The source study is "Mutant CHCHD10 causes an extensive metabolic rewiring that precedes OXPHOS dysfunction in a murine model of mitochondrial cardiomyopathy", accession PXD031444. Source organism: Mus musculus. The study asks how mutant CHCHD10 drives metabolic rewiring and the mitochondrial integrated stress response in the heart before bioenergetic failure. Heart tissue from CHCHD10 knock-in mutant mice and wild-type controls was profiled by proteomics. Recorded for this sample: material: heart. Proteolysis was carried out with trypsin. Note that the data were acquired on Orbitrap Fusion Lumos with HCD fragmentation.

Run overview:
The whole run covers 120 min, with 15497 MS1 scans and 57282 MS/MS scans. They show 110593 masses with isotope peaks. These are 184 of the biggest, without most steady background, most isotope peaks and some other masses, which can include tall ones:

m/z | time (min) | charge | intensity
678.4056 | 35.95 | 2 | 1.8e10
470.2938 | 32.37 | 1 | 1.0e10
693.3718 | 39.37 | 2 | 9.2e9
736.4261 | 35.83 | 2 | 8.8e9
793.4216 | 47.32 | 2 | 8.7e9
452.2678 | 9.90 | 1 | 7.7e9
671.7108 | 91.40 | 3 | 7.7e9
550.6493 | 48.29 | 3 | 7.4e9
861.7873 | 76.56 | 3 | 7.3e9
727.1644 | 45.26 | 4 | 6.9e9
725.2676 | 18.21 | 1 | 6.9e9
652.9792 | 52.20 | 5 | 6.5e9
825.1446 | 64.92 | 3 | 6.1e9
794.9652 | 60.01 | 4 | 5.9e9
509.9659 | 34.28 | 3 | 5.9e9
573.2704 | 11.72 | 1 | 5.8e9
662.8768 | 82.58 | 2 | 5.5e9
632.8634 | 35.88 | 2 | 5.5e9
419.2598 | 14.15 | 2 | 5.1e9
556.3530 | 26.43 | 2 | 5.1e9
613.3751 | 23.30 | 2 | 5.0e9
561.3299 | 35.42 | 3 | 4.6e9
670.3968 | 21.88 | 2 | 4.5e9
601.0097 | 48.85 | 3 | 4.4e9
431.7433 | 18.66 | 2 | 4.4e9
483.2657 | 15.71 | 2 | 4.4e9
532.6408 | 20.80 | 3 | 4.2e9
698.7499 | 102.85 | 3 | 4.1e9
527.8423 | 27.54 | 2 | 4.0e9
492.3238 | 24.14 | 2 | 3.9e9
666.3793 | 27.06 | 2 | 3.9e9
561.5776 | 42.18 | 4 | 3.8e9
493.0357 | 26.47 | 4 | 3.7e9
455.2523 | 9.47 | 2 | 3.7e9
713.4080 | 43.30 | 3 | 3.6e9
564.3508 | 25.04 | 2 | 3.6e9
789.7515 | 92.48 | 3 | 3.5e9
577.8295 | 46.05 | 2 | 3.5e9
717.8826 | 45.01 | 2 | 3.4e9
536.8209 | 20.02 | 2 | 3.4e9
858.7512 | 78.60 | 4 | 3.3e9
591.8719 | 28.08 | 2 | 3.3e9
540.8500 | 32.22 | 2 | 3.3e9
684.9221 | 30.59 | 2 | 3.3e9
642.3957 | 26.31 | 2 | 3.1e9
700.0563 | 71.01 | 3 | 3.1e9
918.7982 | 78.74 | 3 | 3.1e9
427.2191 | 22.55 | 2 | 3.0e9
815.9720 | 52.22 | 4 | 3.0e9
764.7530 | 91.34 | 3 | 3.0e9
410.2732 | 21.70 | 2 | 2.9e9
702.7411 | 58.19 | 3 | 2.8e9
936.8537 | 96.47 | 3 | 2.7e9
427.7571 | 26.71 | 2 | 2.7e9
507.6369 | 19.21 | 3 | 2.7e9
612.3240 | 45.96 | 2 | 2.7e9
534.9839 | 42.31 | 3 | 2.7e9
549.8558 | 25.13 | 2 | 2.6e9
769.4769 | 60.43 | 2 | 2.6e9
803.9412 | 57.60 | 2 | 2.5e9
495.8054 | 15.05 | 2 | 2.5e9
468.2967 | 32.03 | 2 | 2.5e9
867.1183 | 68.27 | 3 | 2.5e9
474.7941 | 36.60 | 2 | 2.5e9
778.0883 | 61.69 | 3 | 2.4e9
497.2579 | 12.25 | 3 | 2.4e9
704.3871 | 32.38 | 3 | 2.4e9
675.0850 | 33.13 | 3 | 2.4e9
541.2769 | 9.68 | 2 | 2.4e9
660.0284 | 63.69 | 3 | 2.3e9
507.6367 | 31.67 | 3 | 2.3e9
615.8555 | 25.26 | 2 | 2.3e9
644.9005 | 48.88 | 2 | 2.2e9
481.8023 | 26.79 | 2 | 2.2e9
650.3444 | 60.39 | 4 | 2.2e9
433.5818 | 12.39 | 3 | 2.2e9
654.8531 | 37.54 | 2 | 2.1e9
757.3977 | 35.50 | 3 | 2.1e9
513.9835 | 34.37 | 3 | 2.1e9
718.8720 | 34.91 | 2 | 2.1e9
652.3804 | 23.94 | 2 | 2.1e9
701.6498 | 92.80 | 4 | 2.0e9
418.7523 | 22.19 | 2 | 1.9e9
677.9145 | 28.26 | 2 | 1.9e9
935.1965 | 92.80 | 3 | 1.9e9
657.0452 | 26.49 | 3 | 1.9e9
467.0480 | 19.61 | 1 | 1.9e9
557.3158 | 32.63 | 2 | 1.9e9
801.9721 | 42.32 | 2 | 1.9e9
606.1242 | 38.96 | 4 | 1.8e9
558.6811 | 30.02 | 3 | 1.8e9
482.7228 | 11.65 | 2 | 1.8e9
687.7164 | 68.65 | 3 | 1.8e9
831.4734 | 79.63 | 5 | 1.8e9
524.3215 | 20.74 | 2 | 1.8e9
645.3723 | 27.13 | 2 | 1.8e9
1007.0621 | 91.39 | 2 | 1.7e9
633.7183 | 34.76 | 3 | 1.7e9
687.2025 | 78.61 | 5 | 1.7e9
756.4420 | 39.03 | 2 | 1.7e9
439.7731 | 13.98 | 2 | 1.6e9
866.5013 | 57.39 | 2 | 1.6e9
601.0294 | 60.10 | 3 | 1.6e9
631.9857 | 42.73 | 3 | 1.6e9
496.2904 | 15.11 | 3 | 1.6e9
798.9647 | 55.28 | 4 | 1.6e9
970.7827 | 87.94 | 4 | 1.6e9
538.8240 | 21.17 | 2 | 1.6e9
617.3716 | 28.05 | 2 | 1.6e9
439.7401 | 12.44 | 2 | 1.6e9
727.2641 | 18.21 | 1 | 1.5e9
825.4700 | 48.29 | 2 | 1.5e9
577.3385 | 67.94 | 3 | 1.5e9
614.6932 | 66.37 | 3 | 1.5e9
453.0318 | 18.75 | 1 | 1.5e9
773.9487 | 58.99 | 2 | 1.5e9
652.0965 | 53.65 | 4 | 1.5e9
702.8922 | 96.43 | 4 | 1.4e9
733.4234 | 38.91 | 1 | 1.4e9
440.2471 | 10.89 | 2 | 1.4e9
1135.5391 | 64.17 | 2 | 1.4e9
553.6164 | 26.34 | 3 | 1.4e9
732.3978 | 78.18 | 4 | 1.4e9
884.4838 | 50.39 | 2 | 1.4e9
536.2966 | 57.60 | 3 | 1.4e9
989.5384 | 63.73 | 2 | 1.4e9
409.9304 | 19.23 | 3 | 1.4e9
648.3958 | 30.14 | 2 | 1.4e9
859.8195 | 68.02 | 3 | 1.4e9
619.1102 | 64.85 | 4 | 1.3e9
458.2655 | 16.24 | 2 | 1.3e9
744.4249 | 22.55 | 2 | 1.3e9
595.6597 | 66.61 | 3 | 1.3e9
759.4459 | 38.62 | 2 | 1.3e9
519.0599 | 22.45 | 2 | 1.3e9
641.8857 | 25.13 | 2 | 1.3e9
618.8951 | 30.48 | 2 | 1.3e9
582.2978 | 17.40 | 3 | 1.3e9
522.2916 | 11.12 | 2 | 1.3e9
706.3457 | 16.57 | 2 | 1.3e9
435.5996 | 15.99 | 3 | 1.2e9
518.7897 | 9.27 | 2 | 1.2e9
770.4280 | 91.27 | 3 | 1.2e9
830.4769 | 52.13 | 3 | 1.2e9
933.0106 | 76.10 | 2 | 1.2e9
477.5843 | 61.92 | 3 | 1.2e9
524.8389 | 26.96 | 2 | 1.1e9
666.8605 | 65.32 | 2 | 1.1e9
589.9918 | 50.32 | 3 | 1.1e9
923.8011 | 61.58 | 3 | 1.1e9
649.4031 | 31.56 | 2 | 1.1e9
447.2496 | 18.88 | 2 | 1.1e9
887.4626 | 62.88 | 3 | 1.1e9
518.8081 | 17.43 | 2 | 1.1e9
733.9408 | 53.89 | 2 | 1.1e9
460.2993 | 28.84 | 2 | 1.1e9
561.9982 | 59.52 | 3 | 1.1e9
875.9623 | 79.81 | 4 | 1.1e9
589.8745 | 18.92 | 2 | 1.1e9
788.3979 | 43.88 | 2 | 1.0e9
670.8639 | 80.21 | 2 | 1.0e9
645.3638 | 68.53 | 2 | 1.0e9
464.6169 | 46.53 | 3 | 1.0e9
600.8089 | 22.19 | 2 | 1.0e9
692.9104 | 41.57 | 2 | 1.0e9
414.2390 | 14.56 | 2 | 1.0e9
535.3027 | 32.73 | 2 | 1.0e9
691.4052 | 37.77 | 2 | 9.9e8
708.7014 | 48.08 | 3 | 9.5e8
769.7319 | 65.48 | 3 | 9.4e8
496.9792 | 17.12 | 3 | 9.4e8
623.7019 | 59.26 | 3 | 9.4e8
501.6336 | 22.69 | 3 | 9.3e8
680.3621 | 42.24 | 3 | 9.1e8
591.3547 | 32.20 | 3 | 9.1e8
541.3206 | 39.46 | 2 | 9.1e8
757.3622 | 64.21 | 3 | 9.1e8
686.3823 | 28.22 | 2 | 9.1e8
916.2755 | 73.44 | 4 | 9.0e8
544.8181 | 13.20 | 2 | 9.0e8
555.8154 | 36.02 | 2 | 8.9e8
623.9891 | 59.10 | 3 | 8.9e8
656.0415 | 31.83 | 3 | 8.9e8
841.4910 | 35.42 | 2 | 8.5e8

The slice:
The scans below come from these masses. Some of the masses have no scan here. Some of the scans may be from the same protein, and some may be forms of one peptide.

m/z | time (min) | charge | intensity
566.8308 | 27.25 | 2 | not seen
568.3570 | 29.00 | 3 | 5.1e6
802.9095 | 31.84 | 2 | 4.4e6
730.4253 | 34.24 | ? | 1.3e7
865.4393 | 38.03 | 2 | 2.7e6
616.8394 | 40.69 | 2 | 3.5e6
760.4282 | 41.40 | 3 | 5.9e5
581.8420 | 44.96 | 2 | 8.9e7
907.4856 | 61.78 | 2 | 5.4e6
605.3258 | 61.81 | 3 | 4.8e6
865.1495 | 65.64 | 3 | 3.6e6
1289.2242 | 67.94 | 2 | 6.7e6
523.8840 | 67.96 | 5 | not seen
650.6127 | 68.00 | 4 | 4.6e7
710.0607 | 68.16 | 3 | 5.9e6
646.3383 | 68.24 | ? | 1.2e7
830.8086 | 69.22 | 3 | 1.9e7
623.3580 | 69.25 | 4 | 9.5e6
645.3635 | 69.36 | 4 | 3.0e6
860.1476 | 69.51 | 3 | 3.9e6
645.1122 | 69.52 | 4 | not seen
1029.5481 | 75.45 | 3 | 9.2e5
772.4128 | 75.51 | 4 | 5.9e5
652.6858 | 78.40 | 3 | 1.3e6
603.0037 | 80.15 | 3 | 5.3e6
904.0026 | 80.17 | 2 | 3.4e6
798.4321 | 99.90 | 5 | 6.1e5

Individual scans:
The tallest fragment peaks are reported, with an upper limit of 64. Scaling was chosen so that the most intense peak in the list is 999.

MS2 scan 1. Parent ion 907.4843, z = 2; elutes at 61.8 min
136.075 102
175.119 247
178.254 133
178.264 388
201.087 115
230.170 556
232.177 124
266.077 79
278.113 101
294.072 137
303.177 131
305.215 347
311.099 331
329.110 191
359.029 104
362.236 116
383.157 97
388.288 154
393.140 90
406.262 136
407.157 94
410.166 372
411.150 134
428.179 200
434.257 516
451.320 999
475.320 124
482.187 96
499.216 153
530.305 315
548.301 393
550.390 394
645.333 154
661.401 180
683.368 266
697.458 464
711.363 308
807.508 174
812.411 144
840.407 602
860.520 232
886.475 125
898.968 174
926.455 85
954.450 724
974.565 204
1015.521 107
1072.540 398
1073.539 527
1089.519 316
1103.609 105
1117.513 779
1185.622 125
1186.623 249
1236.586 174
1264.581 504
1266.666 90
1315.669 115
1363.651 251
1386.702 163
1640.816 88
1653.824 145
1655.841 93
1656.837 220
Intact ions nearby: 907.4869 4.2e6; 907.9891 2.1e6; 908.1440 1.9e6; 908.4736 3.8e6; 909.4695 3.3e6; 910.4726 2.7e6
Call: (tmtpro)-ENYENYFVK(tmtpro)
Probability: 99%
Runners-up: nothing close
Fragment matches: imm. Y 136.075; internal-NY 278.113; intact tag 305.215; a1 406.262; internal-NYE 407.157; b1 434.257; y1 451.320; b2 548.301; y2 550.390; a3 683.368; y3 697.458; b3 711.363; a4 812.411; b4 840.407; y4 860.520; precursor-NH3(2+) 898.968; a5 926.455; b5 954.450; y5 974.565; a6 1089.519; y6 1103.609; b6 1117.513; a7 1236.586; b7 1264.581; y7 1266.666; b8 1363.651

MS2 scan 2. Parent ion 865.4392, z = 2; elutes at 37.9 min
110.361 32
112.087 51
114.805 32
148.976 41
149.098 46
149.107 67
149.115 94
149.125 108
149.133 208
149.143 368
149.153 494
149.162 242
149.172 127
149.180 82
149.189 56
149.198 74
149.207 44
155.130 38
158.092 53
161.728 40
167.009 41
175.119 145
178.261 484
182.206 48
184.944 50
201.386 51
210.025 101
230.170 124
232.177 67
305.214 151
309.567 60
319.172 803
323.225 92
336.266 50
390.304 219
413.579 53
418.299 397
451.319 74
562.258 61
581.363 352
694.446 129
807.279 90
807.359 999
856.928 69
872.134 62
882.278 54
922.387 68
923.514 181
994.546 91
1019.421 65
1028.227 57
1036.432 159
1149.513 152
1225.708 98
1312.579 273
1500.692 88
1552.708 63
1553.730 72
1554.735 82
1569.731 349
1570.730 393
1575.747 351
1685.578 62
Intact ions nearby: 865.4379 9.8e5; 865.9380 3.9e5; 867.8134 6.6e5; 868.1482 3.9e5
Call: (tmtpro)-LYINDASSQDSGR
Probability: 99%
Runners-up: nothing close
Fragment matches: imm. R-NH3 112.087; y1-NH3 158.092; y1 175.119; intact tag 305.214; y3 319.172; a1 390.304; b1 418.299; y5 562.258; b2 581.363; b3 694.446; y8 807.359; precursor-NH3(2+) 856.928; y9 922.387; b5 923.514; b6 994.546; y10 1036.432; y11 1149.513; y12 1312.579

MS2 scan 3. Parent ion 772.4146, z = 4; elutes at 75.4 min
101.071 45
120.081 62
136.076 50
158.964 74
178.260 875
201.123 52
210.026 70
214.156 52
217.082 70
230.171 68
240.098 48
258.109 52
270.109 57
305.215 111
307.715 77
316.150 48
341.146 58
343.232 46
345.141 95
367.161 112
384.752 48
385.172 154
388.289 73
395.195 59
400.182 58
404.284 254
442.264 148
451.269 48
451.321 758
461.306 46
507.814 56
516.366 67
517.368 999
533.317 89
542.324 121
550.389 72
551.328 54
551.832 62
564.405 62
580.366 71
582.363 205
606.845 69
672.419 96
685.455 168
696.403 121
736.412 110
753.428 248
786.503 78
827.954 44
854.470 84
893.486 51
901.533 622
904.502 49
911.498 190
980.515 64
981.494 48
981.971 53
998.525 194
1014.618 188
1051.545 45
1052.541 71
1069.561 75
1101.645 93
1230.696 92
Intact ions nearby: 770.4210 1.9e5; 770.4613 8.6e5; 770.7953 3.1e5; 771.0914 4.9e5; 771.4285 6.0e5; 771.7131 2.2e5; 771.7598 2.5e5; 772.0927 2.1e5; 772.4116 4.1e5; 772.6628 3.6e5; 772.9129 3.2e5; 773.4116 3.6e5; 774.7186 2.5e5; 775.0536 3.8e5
Call: (tmtpro)-VIPATDLSEQISTAGTEASGTGNMK(tmtpro)
Probability: 99%
Runners-up: nothing close
Fragment matches: imm. Q 101.071; internal-LS 201.123; internal-TD 217.082; internal-EQ-H2O 240.098; internal-EQ 258.109; intact tag 305.215; internal-DLS 316.150; internal-SEQ 345.141; internal-PATD 385.172; b1 404.284; y1 451.321; b2 517.368; y2 582.363; b4 685.455; y3 696.403; y4-NH3 736.412; y4 753.428; b5 786.503; y5 854.470; y6-H2O 893.486; b6 901.533; y6 911.498; y7-H2O 980.515; y7-NH3 981.494; y7 998.525; b7 1014.618; y8-H2O 1051.545; y8-NH3 1052.541; y8 1069.561; b8 1101.645; b9 1230.696

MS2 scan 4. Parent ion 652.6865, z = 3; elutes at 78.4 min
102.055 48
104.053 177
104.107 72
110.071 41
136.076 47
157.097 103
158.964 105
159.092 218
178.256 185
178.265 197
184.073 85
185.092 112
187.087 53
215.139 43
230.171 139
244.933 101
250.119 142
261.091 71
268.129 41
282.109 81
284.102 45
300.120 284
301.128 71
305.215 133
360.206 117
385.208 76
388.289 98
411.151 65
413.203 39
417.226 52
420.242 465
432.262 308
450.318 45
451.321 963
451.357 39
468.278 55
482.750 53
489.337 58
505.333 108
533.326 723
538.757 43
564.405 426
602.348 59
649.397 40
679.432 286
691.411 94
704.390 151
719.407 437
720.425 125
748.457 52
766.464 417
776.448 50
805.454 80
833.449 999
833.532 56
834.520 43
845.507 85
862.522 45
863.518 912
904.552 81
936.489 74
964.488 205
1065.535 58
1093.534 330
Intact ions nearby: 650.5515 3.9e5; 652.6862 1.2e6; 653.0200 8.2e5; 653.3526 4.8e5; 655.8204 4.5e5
Call: (tmtpro)-DIWNMEPSDLK(tmtpro)
Probability: 99%
Runners-up: nothing close
Fragment matches: imm. E 102.055; imm. M 104.053; internal-PS-CO 157.097; imm. W 159.092; internal-PS 185.092; internal-ME 261.091; internal-PSD-H2O 282.109; internal-PSD 300.120; internal-WN 301.128; intact tag 305.215; internal-PSDL 413.203; b1 420.242; y5(2+) 432.262; y1 451.321; a2 505.333; b2 533.326; y2 564.405; y3 679.432; a3 691.411; b3 719.407; y4-H2O 748.457; y4 766.464; a4 805.454; b4 833.449; y5-H2O 845.507; y5 863.518; a5 936.489; b5 964.488; a6 1065.535; b6 1093.534

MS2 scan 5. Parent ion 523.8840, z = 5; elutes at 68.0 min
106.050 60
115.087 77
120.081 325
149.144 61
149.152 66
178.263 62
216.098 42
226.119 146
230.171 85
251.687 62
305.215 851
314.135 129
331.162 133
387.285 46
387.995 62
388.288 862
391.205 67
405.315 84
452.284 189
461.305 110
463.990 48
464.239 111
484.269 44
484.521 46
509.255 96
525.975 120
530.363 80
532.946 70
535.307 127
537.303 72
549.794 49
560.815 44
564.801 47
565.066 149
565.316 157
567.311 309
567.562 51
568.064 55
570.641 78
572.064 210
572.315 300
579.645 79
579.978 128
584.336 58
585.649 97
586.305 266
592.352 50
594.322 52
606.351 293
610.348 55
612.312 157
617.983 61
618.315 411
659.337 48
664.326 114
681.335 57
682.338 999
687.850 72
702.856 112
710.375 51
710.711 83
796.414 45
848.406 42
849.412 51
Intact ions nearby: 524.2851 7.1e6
Call: (tmtpro)-FDDPK(tmtpro)FEVIDK(tmtpro)PQS plus a calcium ion in place of two protons (+37.947 Da), site not determined
Probability: 90%
Runners-up: nothing close
Fragment matches: y1 106.050; imm. F 120.081; y2-H2O 216.098; intact tag 305.215; y3-NH3 314.135; y3 331.162; b1 452.284; y7(2+) 564.801; b2 567.311; b5(2+) 606.351; b3-H2O 664.326; b3 682.338; y9(2+) 702.856

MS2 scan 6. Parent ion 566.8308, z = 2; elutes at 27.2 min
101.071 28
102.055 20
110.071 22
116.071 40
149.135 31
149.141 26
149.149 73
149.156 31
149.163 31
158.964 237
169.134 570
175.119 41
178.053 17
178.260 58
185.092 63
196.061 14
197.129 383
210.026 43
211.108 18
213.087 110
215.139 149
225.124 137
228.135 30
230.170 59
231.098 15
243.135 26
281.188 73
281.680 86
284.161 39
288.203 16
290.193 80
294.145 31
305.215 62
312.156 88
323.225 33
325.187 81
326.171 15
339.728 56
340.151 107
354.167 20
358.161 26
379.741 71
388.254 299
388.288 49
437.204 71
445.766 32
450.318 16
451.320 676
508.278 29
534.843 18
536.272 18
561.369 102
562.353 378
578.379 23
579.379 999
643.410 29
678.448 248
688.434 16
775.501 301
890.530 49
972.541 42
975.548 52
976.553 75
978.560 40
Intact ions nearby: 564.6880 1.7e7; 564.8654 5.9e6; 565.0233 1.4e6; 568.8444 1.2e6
Call: ELDPVQK(tmtpro)
Probability: 99%
Runners-up: nothing close
Fragment matches: imm. Q 101.071; a1 102.055; internal-PV-CO 169.134; internal-DP-CO 185.092; internal-PV 197.129; internal-DP 213.087; a2 215.139; b2-H2O 225.124; internal-VQ 228.135; b2 243.135; intact tag 305.215; internal-DPV 312.156; internal-PVQ 325.187; internal-LDP 326.171; b3-H2O 340.151; b3 358.161; y4-NH3(2+) 379.741; y4(2+) 388.254; b4-H2O 437.204; y5(2+) 445.766; y1 451.320; b5-H2O 536.272; y2-H2O 561.369; y2-NH3 562.353; y2 579.379; y3 678.448; y4 775.501; y5 890.530

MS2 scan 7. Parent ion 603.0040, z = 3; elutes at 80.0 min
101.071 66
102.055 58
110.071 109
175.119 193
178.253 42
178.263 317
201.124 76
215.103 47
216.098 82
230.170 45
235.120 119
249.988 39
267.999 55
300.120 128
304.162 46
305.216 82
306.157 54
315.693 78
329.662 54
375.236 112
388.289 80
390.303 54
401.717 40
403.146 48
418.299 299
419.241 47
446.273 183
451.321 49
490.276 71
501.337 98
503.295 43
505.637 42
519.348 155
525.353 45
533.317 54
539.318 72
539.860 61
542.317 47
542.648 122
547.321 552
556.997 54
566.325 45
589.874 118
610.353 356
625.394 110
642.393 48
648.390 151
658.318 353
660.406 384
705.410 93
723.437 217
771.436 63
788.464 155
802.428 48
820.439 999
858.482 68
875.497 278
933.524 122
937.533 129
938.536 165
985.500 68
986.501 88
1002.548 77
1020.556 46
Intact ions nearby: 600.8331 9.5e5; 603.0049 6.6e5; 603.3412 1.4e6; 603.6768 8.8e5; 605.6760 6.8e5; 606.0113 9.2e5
Call: (tmtpro)-SFAIVDVIPQEER
Probability: 99%
Runners-up: nothing close
Fragment matches: imm. Q 101.071; imm. E 102.055; y1 175.119; y2 304.162; intact tag 305.216; y5(2+) 329.662; b2 539.318; b3 610.353; y5 658.318; b4 723.437; b6 937.533; y8 985.500
Likely interfering peptide: (tmtpro)-ITEGDLSQLTASIR (3+, m/z 603.34): y3 375.236; y4 446.273; b2 519.348; y5 547.321; b3 648.390; y6 660.406; b4 705.410; y7 788.464; b5 820.439; y8 875.497; b6 933.524; b7 1020.556

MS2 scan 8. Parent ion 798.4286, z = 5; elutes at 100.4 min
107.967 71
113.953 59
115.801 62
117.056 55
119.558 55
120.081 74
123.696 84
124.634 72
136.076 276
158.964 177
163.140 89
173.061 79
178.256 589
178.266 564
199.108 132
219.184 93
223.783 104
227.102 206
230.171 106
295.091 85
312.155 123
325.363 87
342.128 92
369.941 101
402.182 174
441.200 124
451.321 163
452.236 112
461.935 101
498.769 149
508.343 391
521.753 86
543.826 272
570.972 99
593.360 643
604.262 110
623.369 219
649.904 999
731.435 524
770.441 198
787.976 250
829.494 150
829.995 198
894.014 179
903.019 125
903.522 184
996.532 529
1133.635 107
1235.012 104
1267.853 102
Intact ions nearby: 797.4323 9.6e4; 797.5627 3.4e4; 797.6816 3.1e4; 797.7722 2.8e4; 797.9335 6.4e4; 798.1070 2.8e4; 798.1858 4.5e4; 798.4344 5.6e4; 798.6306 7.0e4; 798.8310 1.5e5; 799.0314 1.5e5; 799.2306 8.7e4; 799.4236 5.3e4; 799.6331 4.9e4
Call: not identified

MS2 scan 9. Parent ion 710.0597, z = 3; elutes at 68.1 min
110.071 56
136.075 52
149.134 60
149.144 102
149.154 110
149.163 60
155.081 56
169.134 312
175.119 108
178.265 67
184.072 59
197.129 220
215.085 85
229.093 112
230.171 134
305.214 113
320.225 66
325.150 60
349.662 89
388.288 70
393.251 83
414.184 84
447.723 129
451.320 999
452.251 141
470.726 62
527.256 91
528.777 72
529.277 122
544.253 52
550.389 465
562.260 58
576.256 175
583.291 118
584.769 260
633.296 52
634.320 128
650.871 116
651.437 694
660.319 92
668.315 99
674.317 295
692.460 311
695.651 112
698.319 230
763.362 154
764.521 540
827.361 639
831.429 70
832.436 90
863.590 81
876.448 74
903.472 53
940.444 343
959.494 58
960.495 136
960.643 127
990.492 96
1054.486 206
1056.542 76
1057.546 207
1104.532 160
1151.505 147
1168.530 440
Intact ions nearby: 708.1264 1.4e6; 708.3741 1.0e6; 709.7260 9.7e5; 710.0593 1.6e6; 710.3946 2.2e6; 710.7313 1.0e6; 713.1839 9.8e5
Call: (tmtpro)-M(ox)MDEINNPVLTVK(tmtpro)
Probability: 95%
Runners-up: nothing close
Fragment matches: internal-PV-CO 169.134; internal-PV 197.129; internal-NN 229.093; intact tag 305.214; y1 451.320; b1 452.251; y2 550.389; b2 583.291; b3-CH4SO 634.320; y3 651.437; b3 698.319; b4-CH4SO 763.362; y4 764.521; b4 827.361; y5 863.590; b5-CH4SO 876.448; b5 940.444; y6 960.643; b6-CH4SO 990.492; b6 1054.486; b7-CH4SO 1104.532; b7-NH3 1151.505; b7 1168.530

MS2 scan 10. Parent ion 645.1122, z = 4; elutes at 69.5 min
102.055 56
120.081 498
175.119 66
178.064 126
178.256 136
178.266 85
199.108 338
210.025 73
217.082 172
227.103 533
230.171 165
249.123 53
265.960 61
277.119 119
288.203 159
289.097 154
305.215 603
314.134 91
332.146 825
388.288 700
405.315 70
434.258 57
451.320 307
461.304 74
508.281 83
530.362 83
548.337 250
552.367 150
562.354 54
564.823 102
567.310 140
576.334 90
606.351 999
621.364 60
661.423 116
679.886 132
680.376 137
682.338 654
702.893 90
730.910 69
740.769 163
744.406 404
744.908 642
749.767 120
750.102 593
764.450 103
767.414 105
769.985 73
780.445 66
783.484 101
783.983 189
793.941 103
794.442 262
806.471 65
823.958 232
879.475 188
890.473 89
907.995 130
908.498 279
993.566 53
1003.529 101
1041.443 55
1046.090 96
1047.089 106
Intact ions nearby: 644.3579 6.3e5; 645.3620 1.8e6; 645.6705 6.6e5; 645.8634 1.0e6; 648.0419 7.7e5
Against scan 5, the neutral mass is about 37.96 Da lighter. The peaks in common include scan 5's b2, b3 and b5(2+).
Call: (tmtpro)-FDDPK(tmtpro)FEVIDK(tmtpro)PQS
Probability: 90%
Runners-up: nothing close
Fragment matches: imm. E 102.055; imm. F 120.081; y2-NH3 217.082; intact tag 305.215; y3-NH3 314.134; b2 567.310; b5(2+) 606.351; internal-IDK(tmtpro) 661.423; b6(2+) 679.886; b3 682.338; b7(2+) 744.406; b7(2+) 13C 744.908; b11(3+) 749.767; b8(2+) 793.941; internal-PK(tmtpro)FE 806.471; b10(2+) 907.995; b10(2+) 13C 908.498

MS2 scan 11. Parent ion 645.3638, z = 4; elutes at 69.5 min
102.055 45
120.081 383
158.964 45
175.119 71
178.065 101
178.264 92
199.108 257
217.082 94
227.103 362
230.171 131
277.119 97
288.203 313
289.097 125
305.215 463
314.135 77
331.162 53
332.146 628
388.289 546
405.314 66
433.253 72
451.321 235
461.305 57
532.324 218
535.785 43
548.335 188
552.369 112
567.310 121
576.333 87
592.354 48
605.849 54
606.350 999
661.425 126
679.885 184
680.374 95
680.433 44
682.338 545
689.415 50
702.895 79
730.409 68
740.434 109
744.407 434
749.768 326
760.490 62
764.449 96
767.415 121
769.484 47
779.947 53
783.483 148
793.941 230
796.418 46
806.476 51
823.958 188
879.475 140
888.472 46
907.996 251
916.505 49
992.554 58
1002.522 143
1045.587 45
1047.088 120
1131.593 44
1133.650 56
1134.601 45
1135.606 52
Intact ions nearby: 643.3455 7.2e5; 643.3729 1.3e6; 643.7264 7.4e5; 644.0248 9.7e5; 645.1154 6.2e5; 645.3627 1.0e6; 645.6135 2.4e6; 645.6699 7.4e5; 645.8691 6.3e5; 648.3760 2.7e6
Compared with scan 10, the neutral mass is about 1.01 Da heavier. Recurring here: that scan's b2, b3, b5(2+), b6(2+), b7(2+), b8(2+), b10(2+) and b11(3+).
Call: (tmtpro)-FDDPK(tmtpro)FEVIDK(tmtpro)PQ(deam)S
Probability: 95%
Runners-up: nothing close
Fragment matches: imm. E 102.055; imm. F 120.081; internal-PQ(deam)-CO 199.108; y2-H2O 217.082; internal-PQ(deam) 227.103; internal-FE 277.119; intact tag 305.215; y3-H2O 314.135; y3 332.146; internal-DK(tmtpro) 548.335; b2 567.310; b5(2+) 606.350; internal-IDK(tmtpro) 661.425; b6(2+) 679.885; b3 682.338; b7(2+) 744.407; b11(3+) 749.768; internal-VIDK(tmtpro) 760.490; y4 764.449; b8(2+) 793.941; internal-PK(tmtpro)FE 806.476; y5 879.475; b10(2+) 907.996; y6 992.554

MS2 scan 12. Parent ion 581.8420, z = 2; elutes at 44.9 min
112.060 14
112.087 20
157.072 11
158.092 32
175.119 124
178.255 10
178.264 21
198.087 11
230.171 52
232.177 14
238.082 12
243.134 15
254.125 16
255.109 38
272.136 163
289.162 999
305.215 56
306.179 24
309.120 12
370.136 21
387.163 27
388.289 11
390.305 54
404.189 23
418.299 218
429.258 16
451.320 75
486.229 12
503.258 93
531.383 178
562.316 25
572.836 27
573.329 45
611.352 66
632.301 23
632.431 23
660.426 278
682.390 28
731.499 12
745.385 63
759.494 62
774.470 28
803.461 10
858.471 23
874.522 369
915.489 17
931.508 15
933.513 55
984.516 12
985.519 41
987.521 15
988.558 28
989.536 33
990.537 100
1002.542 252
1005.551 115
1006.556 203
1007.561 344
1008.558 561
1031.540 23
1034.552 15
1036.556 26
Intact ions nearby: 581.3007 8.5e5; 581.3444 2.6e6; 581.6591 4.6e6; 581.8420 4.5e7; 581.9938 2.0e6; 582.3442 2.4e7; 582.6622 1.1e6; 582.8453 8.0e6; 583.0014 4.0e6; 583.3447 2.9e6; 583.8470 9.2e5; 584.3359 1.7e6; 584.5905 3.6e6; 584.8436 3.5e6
Call: (tmtpro)-LLEVDNR
Probability: 99%
Runners-up: nothing close
Fragment matches: imm. R-NH3 112.087; y1-NH3 158.092; y1 175.119; internal-LE 243.134; y2-NH3 272.136; y2 289.162; intact tag 305.215; y3-NH3 387.163; a1 390.305; y3 404.189; b1 418.299; y4-NH3 486.229; y4 503.258; b2 531.383; precursor-H2O(2+) 572.836; precursor-NH3(2+) 573.329; y5 632.301; a3 632.431; b3 660.426; a4 731.499; y6 745.385; b4 759.494; b5 874.522; b6 988.558

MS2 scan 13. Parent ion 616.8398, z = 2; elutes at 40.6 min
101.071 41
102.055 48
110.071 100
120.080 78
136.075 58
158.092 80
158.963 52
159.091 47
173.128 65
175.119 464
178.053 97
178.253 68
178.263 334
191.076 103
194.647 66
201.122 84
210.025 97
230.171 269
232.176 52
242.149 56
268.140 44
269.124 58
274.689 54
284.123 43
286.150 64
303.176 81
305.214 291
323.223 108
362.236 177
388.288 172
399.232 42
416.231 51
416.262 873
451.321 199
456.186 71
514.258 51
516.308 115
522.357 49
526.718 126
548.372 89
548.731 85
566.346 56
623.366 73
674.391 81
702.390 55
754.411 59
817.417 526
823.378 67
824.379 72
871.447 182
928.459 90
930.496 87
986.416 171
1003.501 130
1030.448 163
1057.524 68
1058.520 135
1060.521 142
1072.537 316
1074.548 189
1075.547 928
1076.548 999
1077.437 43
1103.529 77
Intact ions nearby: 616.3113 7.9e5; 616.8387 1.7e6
Call: (tmtpro)-GPGWDLQR
Probability: 99%
Runners-up: nothing close
Fragment matches: imm. Q 101.071; y1-NH3 158.092; imm. W 159.091; y1 175.119; y2-NH3 286.150; y2 303.176; intact tag 305.214; b1 362.236; y3-NH3 399.232; y3 416.262; internal-PGWD 456.186; y4-NH3 514.258; b3 516.308; a4 674.391; b4 702.390; b5 817.417; y7 871.447; b6 930.496

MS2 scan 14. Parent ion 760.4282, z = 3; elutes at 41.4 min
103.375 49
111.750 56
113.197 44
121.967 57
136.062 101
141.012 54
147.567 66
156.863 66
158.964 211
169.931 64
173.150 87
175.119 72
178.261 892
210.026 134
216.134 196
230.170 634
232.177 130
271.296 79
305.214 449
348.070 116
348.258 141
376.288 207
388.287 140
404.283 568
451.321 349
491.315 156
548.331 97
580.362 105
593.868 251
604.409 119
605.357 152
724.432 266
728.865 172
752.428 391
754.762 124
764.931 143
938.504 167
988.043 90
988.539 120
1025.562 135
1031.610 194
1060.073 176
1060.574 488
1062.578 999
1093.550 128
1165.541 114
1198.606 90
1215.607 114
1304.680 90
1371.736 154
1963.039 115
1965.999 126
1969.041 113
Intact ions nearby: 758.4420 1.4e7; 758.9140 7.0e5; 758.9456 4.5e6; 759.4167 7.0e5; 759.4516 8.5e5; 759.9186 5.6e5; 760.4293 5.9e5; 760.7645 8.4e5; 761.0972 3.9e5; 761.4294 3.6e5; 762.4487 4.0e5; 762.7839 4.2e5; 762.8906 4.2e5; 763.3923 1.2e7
Call: (tmtpro)-VSGGFPEDSSK(tmtpro)EK(tmtpro)
Probability: 99%
Runners-up: nothing close
Fragment matches: intact tag 305.214; a1 376.288; b1 404.283; y1 451.321; b2 491.315; b3 548.331; y2 580.362; y5(2+) 593.868; b4 605.357; a5 724.432; b5 752.428; precursor-NH3(3+) 754.762; y12(2+) 938.504; b8 1093.550

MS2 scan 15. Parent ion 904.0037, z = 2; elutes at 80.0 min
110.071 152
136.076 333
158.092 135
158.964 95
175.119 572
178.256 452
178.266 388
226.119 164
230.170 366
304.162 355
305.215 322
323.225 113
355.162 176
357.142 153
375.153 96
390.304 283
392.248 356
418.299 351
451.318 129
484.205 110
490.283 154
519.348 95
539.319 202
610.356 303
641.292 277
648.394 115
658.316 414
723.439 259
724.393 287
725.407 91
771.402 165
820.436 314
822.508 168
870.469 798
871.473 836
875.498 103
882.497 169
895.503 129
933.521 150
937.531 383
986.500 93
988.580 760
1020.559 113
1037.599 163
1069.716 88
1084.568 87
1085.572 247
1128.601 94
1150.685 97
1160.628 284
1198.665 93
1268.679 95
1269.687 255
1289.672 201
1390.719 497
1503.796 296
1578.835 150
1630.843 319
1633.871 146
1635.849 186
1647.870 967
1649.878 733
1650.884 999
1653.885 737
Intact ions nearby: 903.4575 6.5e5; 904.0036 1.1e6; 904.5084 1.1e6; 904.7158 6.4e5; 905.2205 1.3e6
The same neutral mass as scan 7, in a different charge state and at about the same time. Shared peaks include scan 7's b2, b3, b4, b6, y1, y2 and y5.
Call: (tmtpro)-SFAIVDVIPQEER
Probability: 99%
Runners-up: nothing close
Fragment matches: y1-NH3 158.092; y1 175.119; y2 304.162; intact tag 305.215; internal-PQE 355.162; b1 392.248; internal-PQEE 484.205; b2 539.319; b3 610.356; y5-NH3 641.292; y5 658.316; b4 723.439; y6 771.402; b5 822.508; y7 870.469; y7 13C 871.473; b6 937.531; y9 1084.568; y11 1268.679
Likely interfering peptide: (tmtpro)-ITEGDLSQLTASIR (2+, m/z 904.50): b2 519.348; b3 648.394; b5 820.436; y8 875.498; b6 933.521; y9 988.580; b7 1020.559; y11 1160.628; y12 1289.672; y13 1390.719

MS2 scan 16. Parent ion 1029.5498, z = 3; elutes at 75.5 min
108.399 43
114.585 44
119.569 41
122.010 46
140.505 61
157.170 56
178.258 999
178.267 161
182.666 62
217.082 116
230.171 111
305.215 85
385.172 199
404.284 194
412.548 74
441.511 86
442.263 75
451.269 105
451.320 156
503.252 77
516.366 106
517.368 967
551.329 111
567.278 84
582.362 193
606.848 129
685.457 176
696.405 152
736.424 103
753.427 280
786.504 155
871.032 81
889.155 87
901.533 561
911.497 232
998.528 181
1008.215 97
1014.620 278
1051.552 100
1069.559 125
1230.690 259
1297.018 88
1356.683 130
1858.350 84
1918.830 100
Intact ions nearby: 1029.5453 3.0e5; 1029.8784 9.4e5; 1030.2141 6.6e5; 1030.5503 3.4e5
The same neutral mass as scan 3, at another charge and at about the same time. The peaks in common include that scan's b9, y1, y2, y3, y4, y6, y7 and y8.
Call: (tmtpro)-VIPATDLSEQISTAGTEASGTGNMK(tmtpro)
Probability: 99%
Runners-up: nothing close
Fragment matches: internal-TD 217.082; intact tag 305.215; internal-PATD 385.172; b1 404.284; y1 451.320; b2 517.368; y2 582.362; b4 685.457; y3 696.405; y4 753.427; b5 786.504; b6 901.533; y6 911.497; y7 998.528; b7 1014.620; y8-H2O 1051.552; y8 1069.559; b9 1230.690; y11 1356.683

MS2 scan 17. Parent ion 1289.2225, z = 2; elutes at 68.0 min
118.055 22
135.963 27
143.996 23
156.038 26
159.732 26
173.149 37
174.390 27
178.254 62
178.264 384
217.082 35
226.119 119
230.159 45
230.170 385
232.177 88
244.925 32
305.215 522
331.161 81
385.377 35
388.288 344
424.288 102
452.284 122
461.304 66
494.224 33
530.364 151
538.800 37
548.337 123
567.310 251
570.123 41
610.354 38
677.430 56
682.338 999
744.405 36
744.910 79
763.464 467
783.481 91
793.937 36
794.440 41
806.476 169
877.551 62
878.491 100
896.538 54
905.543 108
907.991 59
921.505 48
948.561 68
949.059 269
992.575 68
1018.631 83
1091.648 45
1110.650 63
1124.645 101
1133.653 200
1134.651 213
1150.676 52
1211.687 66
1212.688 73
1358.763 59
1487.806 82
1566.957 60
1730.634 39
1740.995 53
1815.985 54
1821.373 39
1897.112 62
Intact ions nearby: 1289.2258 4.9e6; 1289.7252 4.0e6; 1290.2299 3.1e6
The same neutral mass as scan 10, at another charge, but 2 min earlier. Recurring here: scan 10's b2, b3, b7(2+), b8(2+) and b10(2+).
Call: (tmtpro)-FDDPK(tmtpro)FEVIDK(tmtpro)PQS
Probability: 99%
Runners-up: nothing close
Fragment matches: y2-NH3 217.082; intact tag 305.215; y3 331.161; a1 424.288; b1 452.284; b2 567.310; internal-PK(tmtpro)F 677.430; b3 682.338; b7(2+) 744.405; y4 763.464; b8(2+) 793.937; b8(2+) 13C 794.440; internal-PK(tmtpro)FE 806.476; y5 878.491; internal-PK(tmtpro)FEV 905.543; b10(2+) 907.991; y11(2+) 948.561; internal-PK(tmtpro)FEVI 1018.631; b5 1211.687; b5 13C 1212.688; b6 1358.763; b7 1487.806

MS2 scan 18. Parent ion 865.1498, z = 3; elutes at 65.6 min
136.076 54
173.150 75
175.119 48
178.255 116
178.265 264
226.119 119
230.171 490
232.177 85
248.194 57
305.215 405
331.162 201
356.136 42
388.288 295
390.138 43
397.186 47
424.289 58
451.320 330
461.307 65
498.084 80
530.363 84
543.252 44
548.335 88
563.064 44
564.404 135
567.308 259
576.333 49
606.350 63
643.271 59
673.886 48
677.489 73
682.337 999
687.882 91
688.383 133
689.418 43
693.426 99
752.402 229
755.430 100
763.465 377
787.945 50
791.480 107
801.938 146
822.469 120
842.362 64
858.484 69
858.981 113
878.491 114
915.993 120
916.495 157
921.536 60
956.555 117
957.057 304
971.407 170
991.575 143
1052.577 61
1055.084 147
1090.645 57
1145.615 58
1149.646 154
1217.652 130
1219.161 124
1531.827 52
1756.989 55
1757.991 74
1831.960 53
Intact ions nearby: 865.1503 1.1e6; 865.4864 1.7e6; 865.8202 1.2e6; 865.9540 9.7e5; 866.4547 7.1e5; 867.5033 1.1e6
Compared with scan 17, this peptide measures about 16.00 Da heavier. The peaks in common include scan 17's b2, b3, y3, y4 and y5. Shifted by that mass, divided by the ion's charge: that scan's b7(2+) to 752.402, b8(2+) to 801.938, b10(2+) to 915.993, y11(2+) to 956.555.
Call: (tmtpro)-FDDP(ox)K(tmtpro)FEVIDK(tmtpro)PQS
Probability: 55%
Runners-up: another sequence or form [45%]
Fragment matches: intact tag 305.215; y3 331.162; a1 424.289; b2 567.308; b3 682.337; b6(2+) 687.882; b6(2+) 13C 688.383; internal-P(ox)K(tmtpro)F 693.426; b7(2+) 752.402; y4 763.465; b8(2+) 801.938; internal-P(ox)K(tmtpro)FE 822.469; b9(2+) 858.484; b9(2+) 13C 858.981; y5 878.491; b10(2+) 915.993; b10(2+) 13C 916.495; internal-P(ox)K(tmtpro)FEV 921.536; y11(2+) 956.555; y6 991.575; y7 1090.645

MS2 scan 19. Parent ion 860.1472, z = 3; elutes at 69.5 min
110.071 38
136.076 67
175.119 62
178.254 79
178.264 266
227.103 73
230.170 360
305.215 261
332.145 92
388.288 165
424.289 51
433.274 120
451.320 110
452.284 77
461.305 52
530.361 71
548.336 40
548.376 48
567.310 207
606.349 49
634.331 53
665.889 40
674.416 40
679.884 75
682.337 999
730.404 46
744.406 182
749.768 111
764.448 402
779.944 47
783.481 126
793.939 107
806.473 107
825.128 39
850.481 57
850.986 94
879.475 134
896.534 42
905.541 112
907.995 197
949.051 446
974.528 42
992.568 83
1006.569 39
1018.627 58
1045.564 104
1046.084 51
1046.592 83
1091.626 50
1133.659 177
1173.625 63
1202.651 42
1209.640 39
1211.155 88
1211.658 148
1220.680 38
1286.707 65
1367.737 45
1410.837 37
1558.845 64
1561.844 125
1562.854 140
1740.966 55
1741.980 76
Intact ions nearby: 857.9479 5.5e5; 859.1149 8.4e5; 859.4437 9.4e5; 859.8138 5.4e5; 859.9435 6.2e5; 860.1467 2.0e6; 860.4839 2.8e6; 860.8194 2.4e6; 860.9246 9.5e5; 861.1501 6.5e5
Same neutral mass as scan 11, in a different charge state and at about the same time. Shared peaks include that scan's b6(2+), b7(2+), b8(2+), b10(2+), y3, y4, y5 and y6.
Call: (tmtpro)-FDDPK(tmtpro)FEVIDK(tmtpro)PQ(deam)S
Probability: 95%
Runners-up: nothing close
Fragment matches: internal-PQ(deam) 227.103; intact tag 305.215; y3 332.145; a1 424.289; b1 452.284; internal-PK(tmtpro) 530.361; internal-DK(tmtpro) 548.336; b2 567.310; b5(2+) 606.349; b6(2+) 679.884; b3 682.337; b7(2+) 744.406; y4 764.448; b8(2+) 793.939; internal-PK(tmtpro)FE 806.473; b9(2+) 850.481; b9(2+) 13C 850.986; y5 879.475; internal-PK(tmtpro)FEV 905.541; b10(2+) 907.995; y11(2+) 949.051; y6 992.568; y12(2+) 1006.569; internal-PK(tmtpro)FEVI 1018.627; y7 1091.626; y8-H2O 1202.651; y8 1220.680; y9 1367.737

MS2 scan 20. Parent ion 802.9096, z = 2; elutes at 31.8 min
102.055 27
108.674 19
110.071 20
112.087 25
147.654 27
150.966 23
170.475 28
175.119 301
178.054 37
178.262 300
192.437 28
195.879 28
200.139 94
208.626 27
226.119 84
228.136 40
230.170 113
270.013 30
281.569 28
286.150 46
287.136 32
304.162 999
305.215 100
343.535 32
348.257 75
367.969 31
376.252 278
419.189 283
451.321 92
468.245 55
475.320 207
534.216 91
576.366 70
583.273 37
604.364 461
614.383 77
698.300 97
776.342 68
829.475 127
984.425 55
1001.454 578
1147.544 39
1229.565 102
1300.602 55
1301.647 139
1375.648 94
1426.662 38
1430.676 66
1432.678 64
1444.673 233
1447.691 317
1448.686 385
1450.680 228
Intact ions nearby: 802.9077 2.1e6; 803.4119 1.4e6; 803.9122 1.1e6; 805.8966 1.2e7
Call: (tmtpro)-AVEPQLEDDER
Probability: 99%
Runners-up: nothing close
Fragment matches: imm. E 102.055; imm. R-NH3 112.087; y1 175.119; internal-PQ 226.119; y2-H2O 286.150; y2-NH3 287.136; y2 304.162; intact tag 305.215; a1 348.257; b1 376.252; y3 419.189; internal-EPQL 468.245; b2 475.320; y4 534.216; a3 576.366; internal-PQLED 583.273; b3 604.364; internal-PQLEDD 698.300; y6 776.342; b5 829.475; y8-NH3 984.425; y8 1001.454; y10 1229.565; b9 1301.647

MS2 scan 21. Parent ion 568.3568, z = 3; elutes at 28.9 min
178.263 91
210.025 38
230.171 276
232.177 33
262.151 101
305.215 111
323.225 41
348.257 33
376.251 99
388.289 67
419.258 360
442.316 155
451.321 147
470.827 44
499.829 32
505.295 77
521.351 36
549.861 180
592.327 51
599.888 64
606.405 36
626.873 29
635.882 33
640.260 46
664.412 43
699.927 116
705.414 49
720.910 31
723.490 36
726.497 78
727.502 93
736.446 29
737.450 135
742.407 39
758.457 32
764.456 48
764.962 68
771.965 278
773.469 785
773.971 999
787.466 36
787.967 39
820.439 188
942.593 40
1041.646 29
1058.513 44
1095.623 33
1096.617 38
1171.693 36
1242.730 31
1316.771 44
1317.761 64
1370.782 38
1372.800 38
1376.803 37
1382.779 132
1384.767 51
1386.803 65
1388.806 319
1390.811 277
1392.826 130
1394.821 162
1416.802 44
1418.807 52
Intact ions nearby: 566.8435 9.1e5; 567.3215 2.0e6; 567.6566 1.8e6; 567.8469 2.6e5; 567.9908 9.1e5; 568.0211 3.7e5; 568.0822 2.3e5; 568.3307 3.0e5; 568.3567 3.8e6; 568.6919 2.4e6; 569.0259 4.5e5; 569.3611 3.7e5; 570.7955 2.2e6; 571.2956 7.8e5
Call: (tmtpro)-AESIDK(tmtpro)K(tmtpro)
Probability: 90%
Runners-up: nothing close
Fragment matches: intact tag 305.215; a1 348.257; b1 376.251; y2(2+) 442.316; y1 451.321; y3(2+) 499.829; b2 505.295; b3 592.327; y5(2+) 599.888; b6(2+) 626.873; y6(2+) 664.412; b4 705.414; b5 820.439

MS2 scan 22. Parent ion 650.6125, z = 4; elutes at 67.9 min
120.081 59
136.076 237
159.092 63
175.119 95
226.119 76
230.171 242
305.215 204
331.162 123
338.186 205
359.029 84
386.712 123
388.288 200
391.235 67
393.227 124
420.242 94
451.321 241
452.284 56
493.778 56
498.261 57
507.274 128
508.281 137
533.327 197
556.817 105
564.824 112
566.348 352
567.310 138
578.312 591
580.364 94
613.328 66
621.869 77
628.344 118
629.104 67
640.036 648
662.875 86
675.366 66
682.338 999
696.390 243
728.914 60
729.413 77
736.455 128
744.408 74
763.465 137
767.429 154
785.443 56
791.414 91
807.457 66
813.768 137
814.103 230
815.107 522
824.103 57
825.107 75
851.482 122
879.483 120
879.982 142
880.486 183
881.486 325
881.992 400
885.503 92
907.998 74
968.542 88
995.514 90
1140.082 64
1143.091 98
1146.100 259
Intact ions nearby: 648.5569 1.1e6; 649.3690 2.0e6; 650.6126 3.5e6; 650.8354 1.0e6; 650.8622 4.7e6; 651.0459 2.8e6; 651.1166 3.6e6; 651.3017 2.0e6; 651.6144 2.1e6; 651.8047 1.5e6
Relative to scan 17, the neutral mass is about 21.99 Da heavier. Recurring here: scan 17's b1, b2, b3, b7(2+), y3 and y4.
Call: (tmtpro)-FDDPK(tmtpro)FEVIDK(tmtpro)PQS with a sodium ion in place of a proton (+21.982 Da); the site is not settled
Probability: 90%
Runners-up: nothing close
Fragment matches: imm. F 120.081; intact tag 305.215; y3 331.162; b1 452.284; y7(2+) 556.817; b2 567.310; y11(3+) 640.036; b3 682.338; b7(2+) 744.408; y4 763.465

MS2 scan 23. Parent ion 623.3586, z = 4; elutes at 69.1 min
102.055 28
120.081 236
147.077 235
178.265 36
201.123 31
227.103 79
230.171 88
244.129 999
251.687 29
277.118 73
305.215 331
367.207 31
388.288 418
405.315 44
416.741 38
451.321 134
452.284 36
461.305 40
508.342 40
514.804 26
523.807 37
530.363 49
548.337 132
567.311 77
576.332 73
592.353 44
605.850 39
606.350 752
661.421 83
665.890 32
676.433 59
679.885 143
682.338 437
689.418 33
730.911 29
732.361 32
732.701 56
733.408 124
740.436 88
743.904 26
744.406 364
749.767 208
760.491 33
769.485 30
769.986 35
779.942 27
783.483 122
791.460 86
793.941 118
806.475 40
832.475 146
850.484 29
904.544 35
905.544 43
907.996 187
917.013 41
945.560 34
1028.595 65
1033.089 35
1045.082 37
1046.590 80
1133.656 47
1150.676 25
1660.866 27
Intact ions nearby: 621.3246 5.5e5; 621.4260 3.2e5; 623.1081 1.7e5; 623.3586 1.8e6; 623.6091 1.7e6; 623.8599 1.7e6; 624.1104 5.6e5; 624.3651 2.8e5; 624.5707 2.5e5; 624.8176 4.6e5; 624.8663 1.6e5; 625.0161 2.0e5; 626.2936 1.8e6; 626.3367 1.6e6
Against scan 10, the neutral mass is about 87.01 Da lighter. The peaks in common include scan 10's b2, b3, b5(2+), b6(2+), b7(2+), b8(2+), b10(2+) and b11(3+).
Call: (tmtpro)-FDDPK(tmtpro)FEVIDK(tmtpro)PQ
Probability: 99%
Runners-up: nothing close
Fragment matches: imm. E 102.055; imm. F 120.081; y1 147.077; y2-NH3 227.103; y2 244.129; internal-FE 277.118; intact tag 305.215; b1 452.284; internal-PK(tmtpro) 530.363; internal-DK(tmtpro) 548.337; b2 567.311; b5(2+) 606.350; internal-IDK(tmtpro) 661.421; y3 676.433; b6(2+) 679.885; b3 682.338; b7(2+) 744.406; b11(3+) 749.767; internal-VIDK(tmtpro) 760.491; y4 791.460; b8(2+) 793.941; internal-PK(tmtpro)FE 806.475; b9(2+) 850.484; y5 904.544; internal-PK(tmtpro)FEV 905.544; b10(2+) 907.996

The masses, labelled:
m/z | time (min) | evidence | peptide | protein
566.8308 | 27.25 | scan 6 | ELDPVQK(tmtpro) | Atp5pf
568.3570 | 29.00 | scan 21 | (tmtpro)-AESIDK(tmtpro)K(tmtpro) | Chmp5
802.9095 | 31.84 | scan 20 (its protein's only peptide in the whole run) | (tmtpro)-AVEPQLEDDER | Pltp (rests on one peptide)
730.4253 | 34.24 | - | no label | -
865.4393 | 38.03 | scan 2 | (tmtpro)-LYINDASSQDSGR | Ttn
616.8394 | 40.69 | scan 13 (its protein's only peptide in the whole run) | (tmtpro)-GPGWDLQR | Sart3 (rests on one peptide)
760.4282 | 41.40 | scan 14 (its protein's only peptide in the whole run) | (tmtpro)-VSGGFPEDSSK(tmtpro)EK(tmtpro) | Stx7 (rests on one peptide)
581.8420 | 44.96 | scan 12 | (tmtpro)-LLEVDNR | Mtco2
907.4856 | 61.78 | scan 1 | (tmtpro)-ENYENYFVK(tmtpro) | Qrsl1
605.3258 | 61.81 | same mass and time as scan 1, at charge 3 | (tmtpro)-ENYENYFVK(tmtpro) | Qrsl1
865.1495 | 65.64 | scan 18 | (tmtpro)-FDDP(ox)K(tmtpro)FEVIDK(tmtpro)PQS (uncertain) | Atp5pf, if the peptide is right
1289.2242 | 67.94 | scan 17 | (tmtpro)-FDDPK(tmtpro)FEVIDK(tmtpro)PQS | Atp5pf
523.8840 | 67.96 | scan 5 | (tmtpro)-FDDPK(tmtpro)FEVIDK(tmtpro)PQS with a calcium ion in place of two protons (+37.947 Da); the site is not settled | Atp5pf
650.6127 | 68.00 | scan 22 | (tmtpro)-FDDPK(tmtpro)FEVIDK(tmtpro)PQS with a sodium ion in place of a proton (+21.982 Da); the site is not settled | Atp5pf
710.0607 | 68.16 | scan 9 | (tmtpro)-M(ox)MDEINNPVLTVK(tmtpro) | Mtco2
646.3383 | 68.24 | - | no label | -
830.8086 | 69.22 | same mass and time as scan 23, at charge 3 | (tmtpro)-FDDPK(tmtpro)FEVIDK(tmtpro)PQ | Atp5pf
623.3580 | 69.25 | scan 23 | (tmtpro)-FDDPK(tmtpro)FEVIDK(tmtpro)PQ | Atp5pf
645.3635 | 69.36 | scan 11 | (tmtpro)-FDDPK(tmtpro)FEVIDK(tmtpro)PQ(deam)S | Atp5pf
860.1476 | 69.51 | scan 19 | (tmtpro)-FDDPK(tmtpro)FEVIDK(tmtpro)PQ(deam)S | Atp5pf
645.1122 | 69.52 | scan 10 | (tmtpro)-FDDPK(tmtpro)FEVIDK(tmtpro)PQS | Atp5pf
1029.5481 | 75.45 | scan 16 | (tmtpro)-VIPATDLSEQISTAGTEASGTGNMK(tmtpro) | Pygl
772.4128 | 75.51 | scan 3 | (tmtpro)-VIPATDLSEQISTAGTEASGTGNMK(tmtpro) | Pygl
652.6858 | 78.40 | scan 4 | (tmtpro)-DIWNMEPSDLK(tmtpro) | Pygl
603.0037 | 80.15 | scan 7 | (tmtpro)-SFAIVDVIPQEER | Ttn (or a close relative)
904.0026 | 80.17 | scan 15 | (tmtpro)-SFAIVDVIPQEER | Ttn (or a close relative)
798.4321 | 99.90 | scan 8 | no label | -

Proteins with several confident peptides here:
- Scans 2, 7 and 15: 2 peptides of Isoform 3 of Titin (Ttn, A2ASS6-3). These scans cover residues 4172-4184 and 5170-5182 of its 5508 residues. 1 of the peptides could also come from a close relative.
- Scans 3, 4 and 16: 2 peptides of Glycogen phosphorylase, liver form (Pygl, Q9ET01). These scans cover residues 657-681 and 824-834 of its 850 residues.
- Scans 5, 6, 10, 11, 17, 19, 22 and 23: 3 peptides of ATP synthase peripheral stalk subunit F6, mitochondrial (Atp5pf, P97450). These scans cover residues 35-41 and 95-108 of its 108 residues. Scan 18 may belong here too.
- Scans 9 and 12: 2 peptides of Cytochrome c oxidase subunit 2 (Mtco2, P00405). These scans cover residues 86-98 and 135-141 of its 227 residues.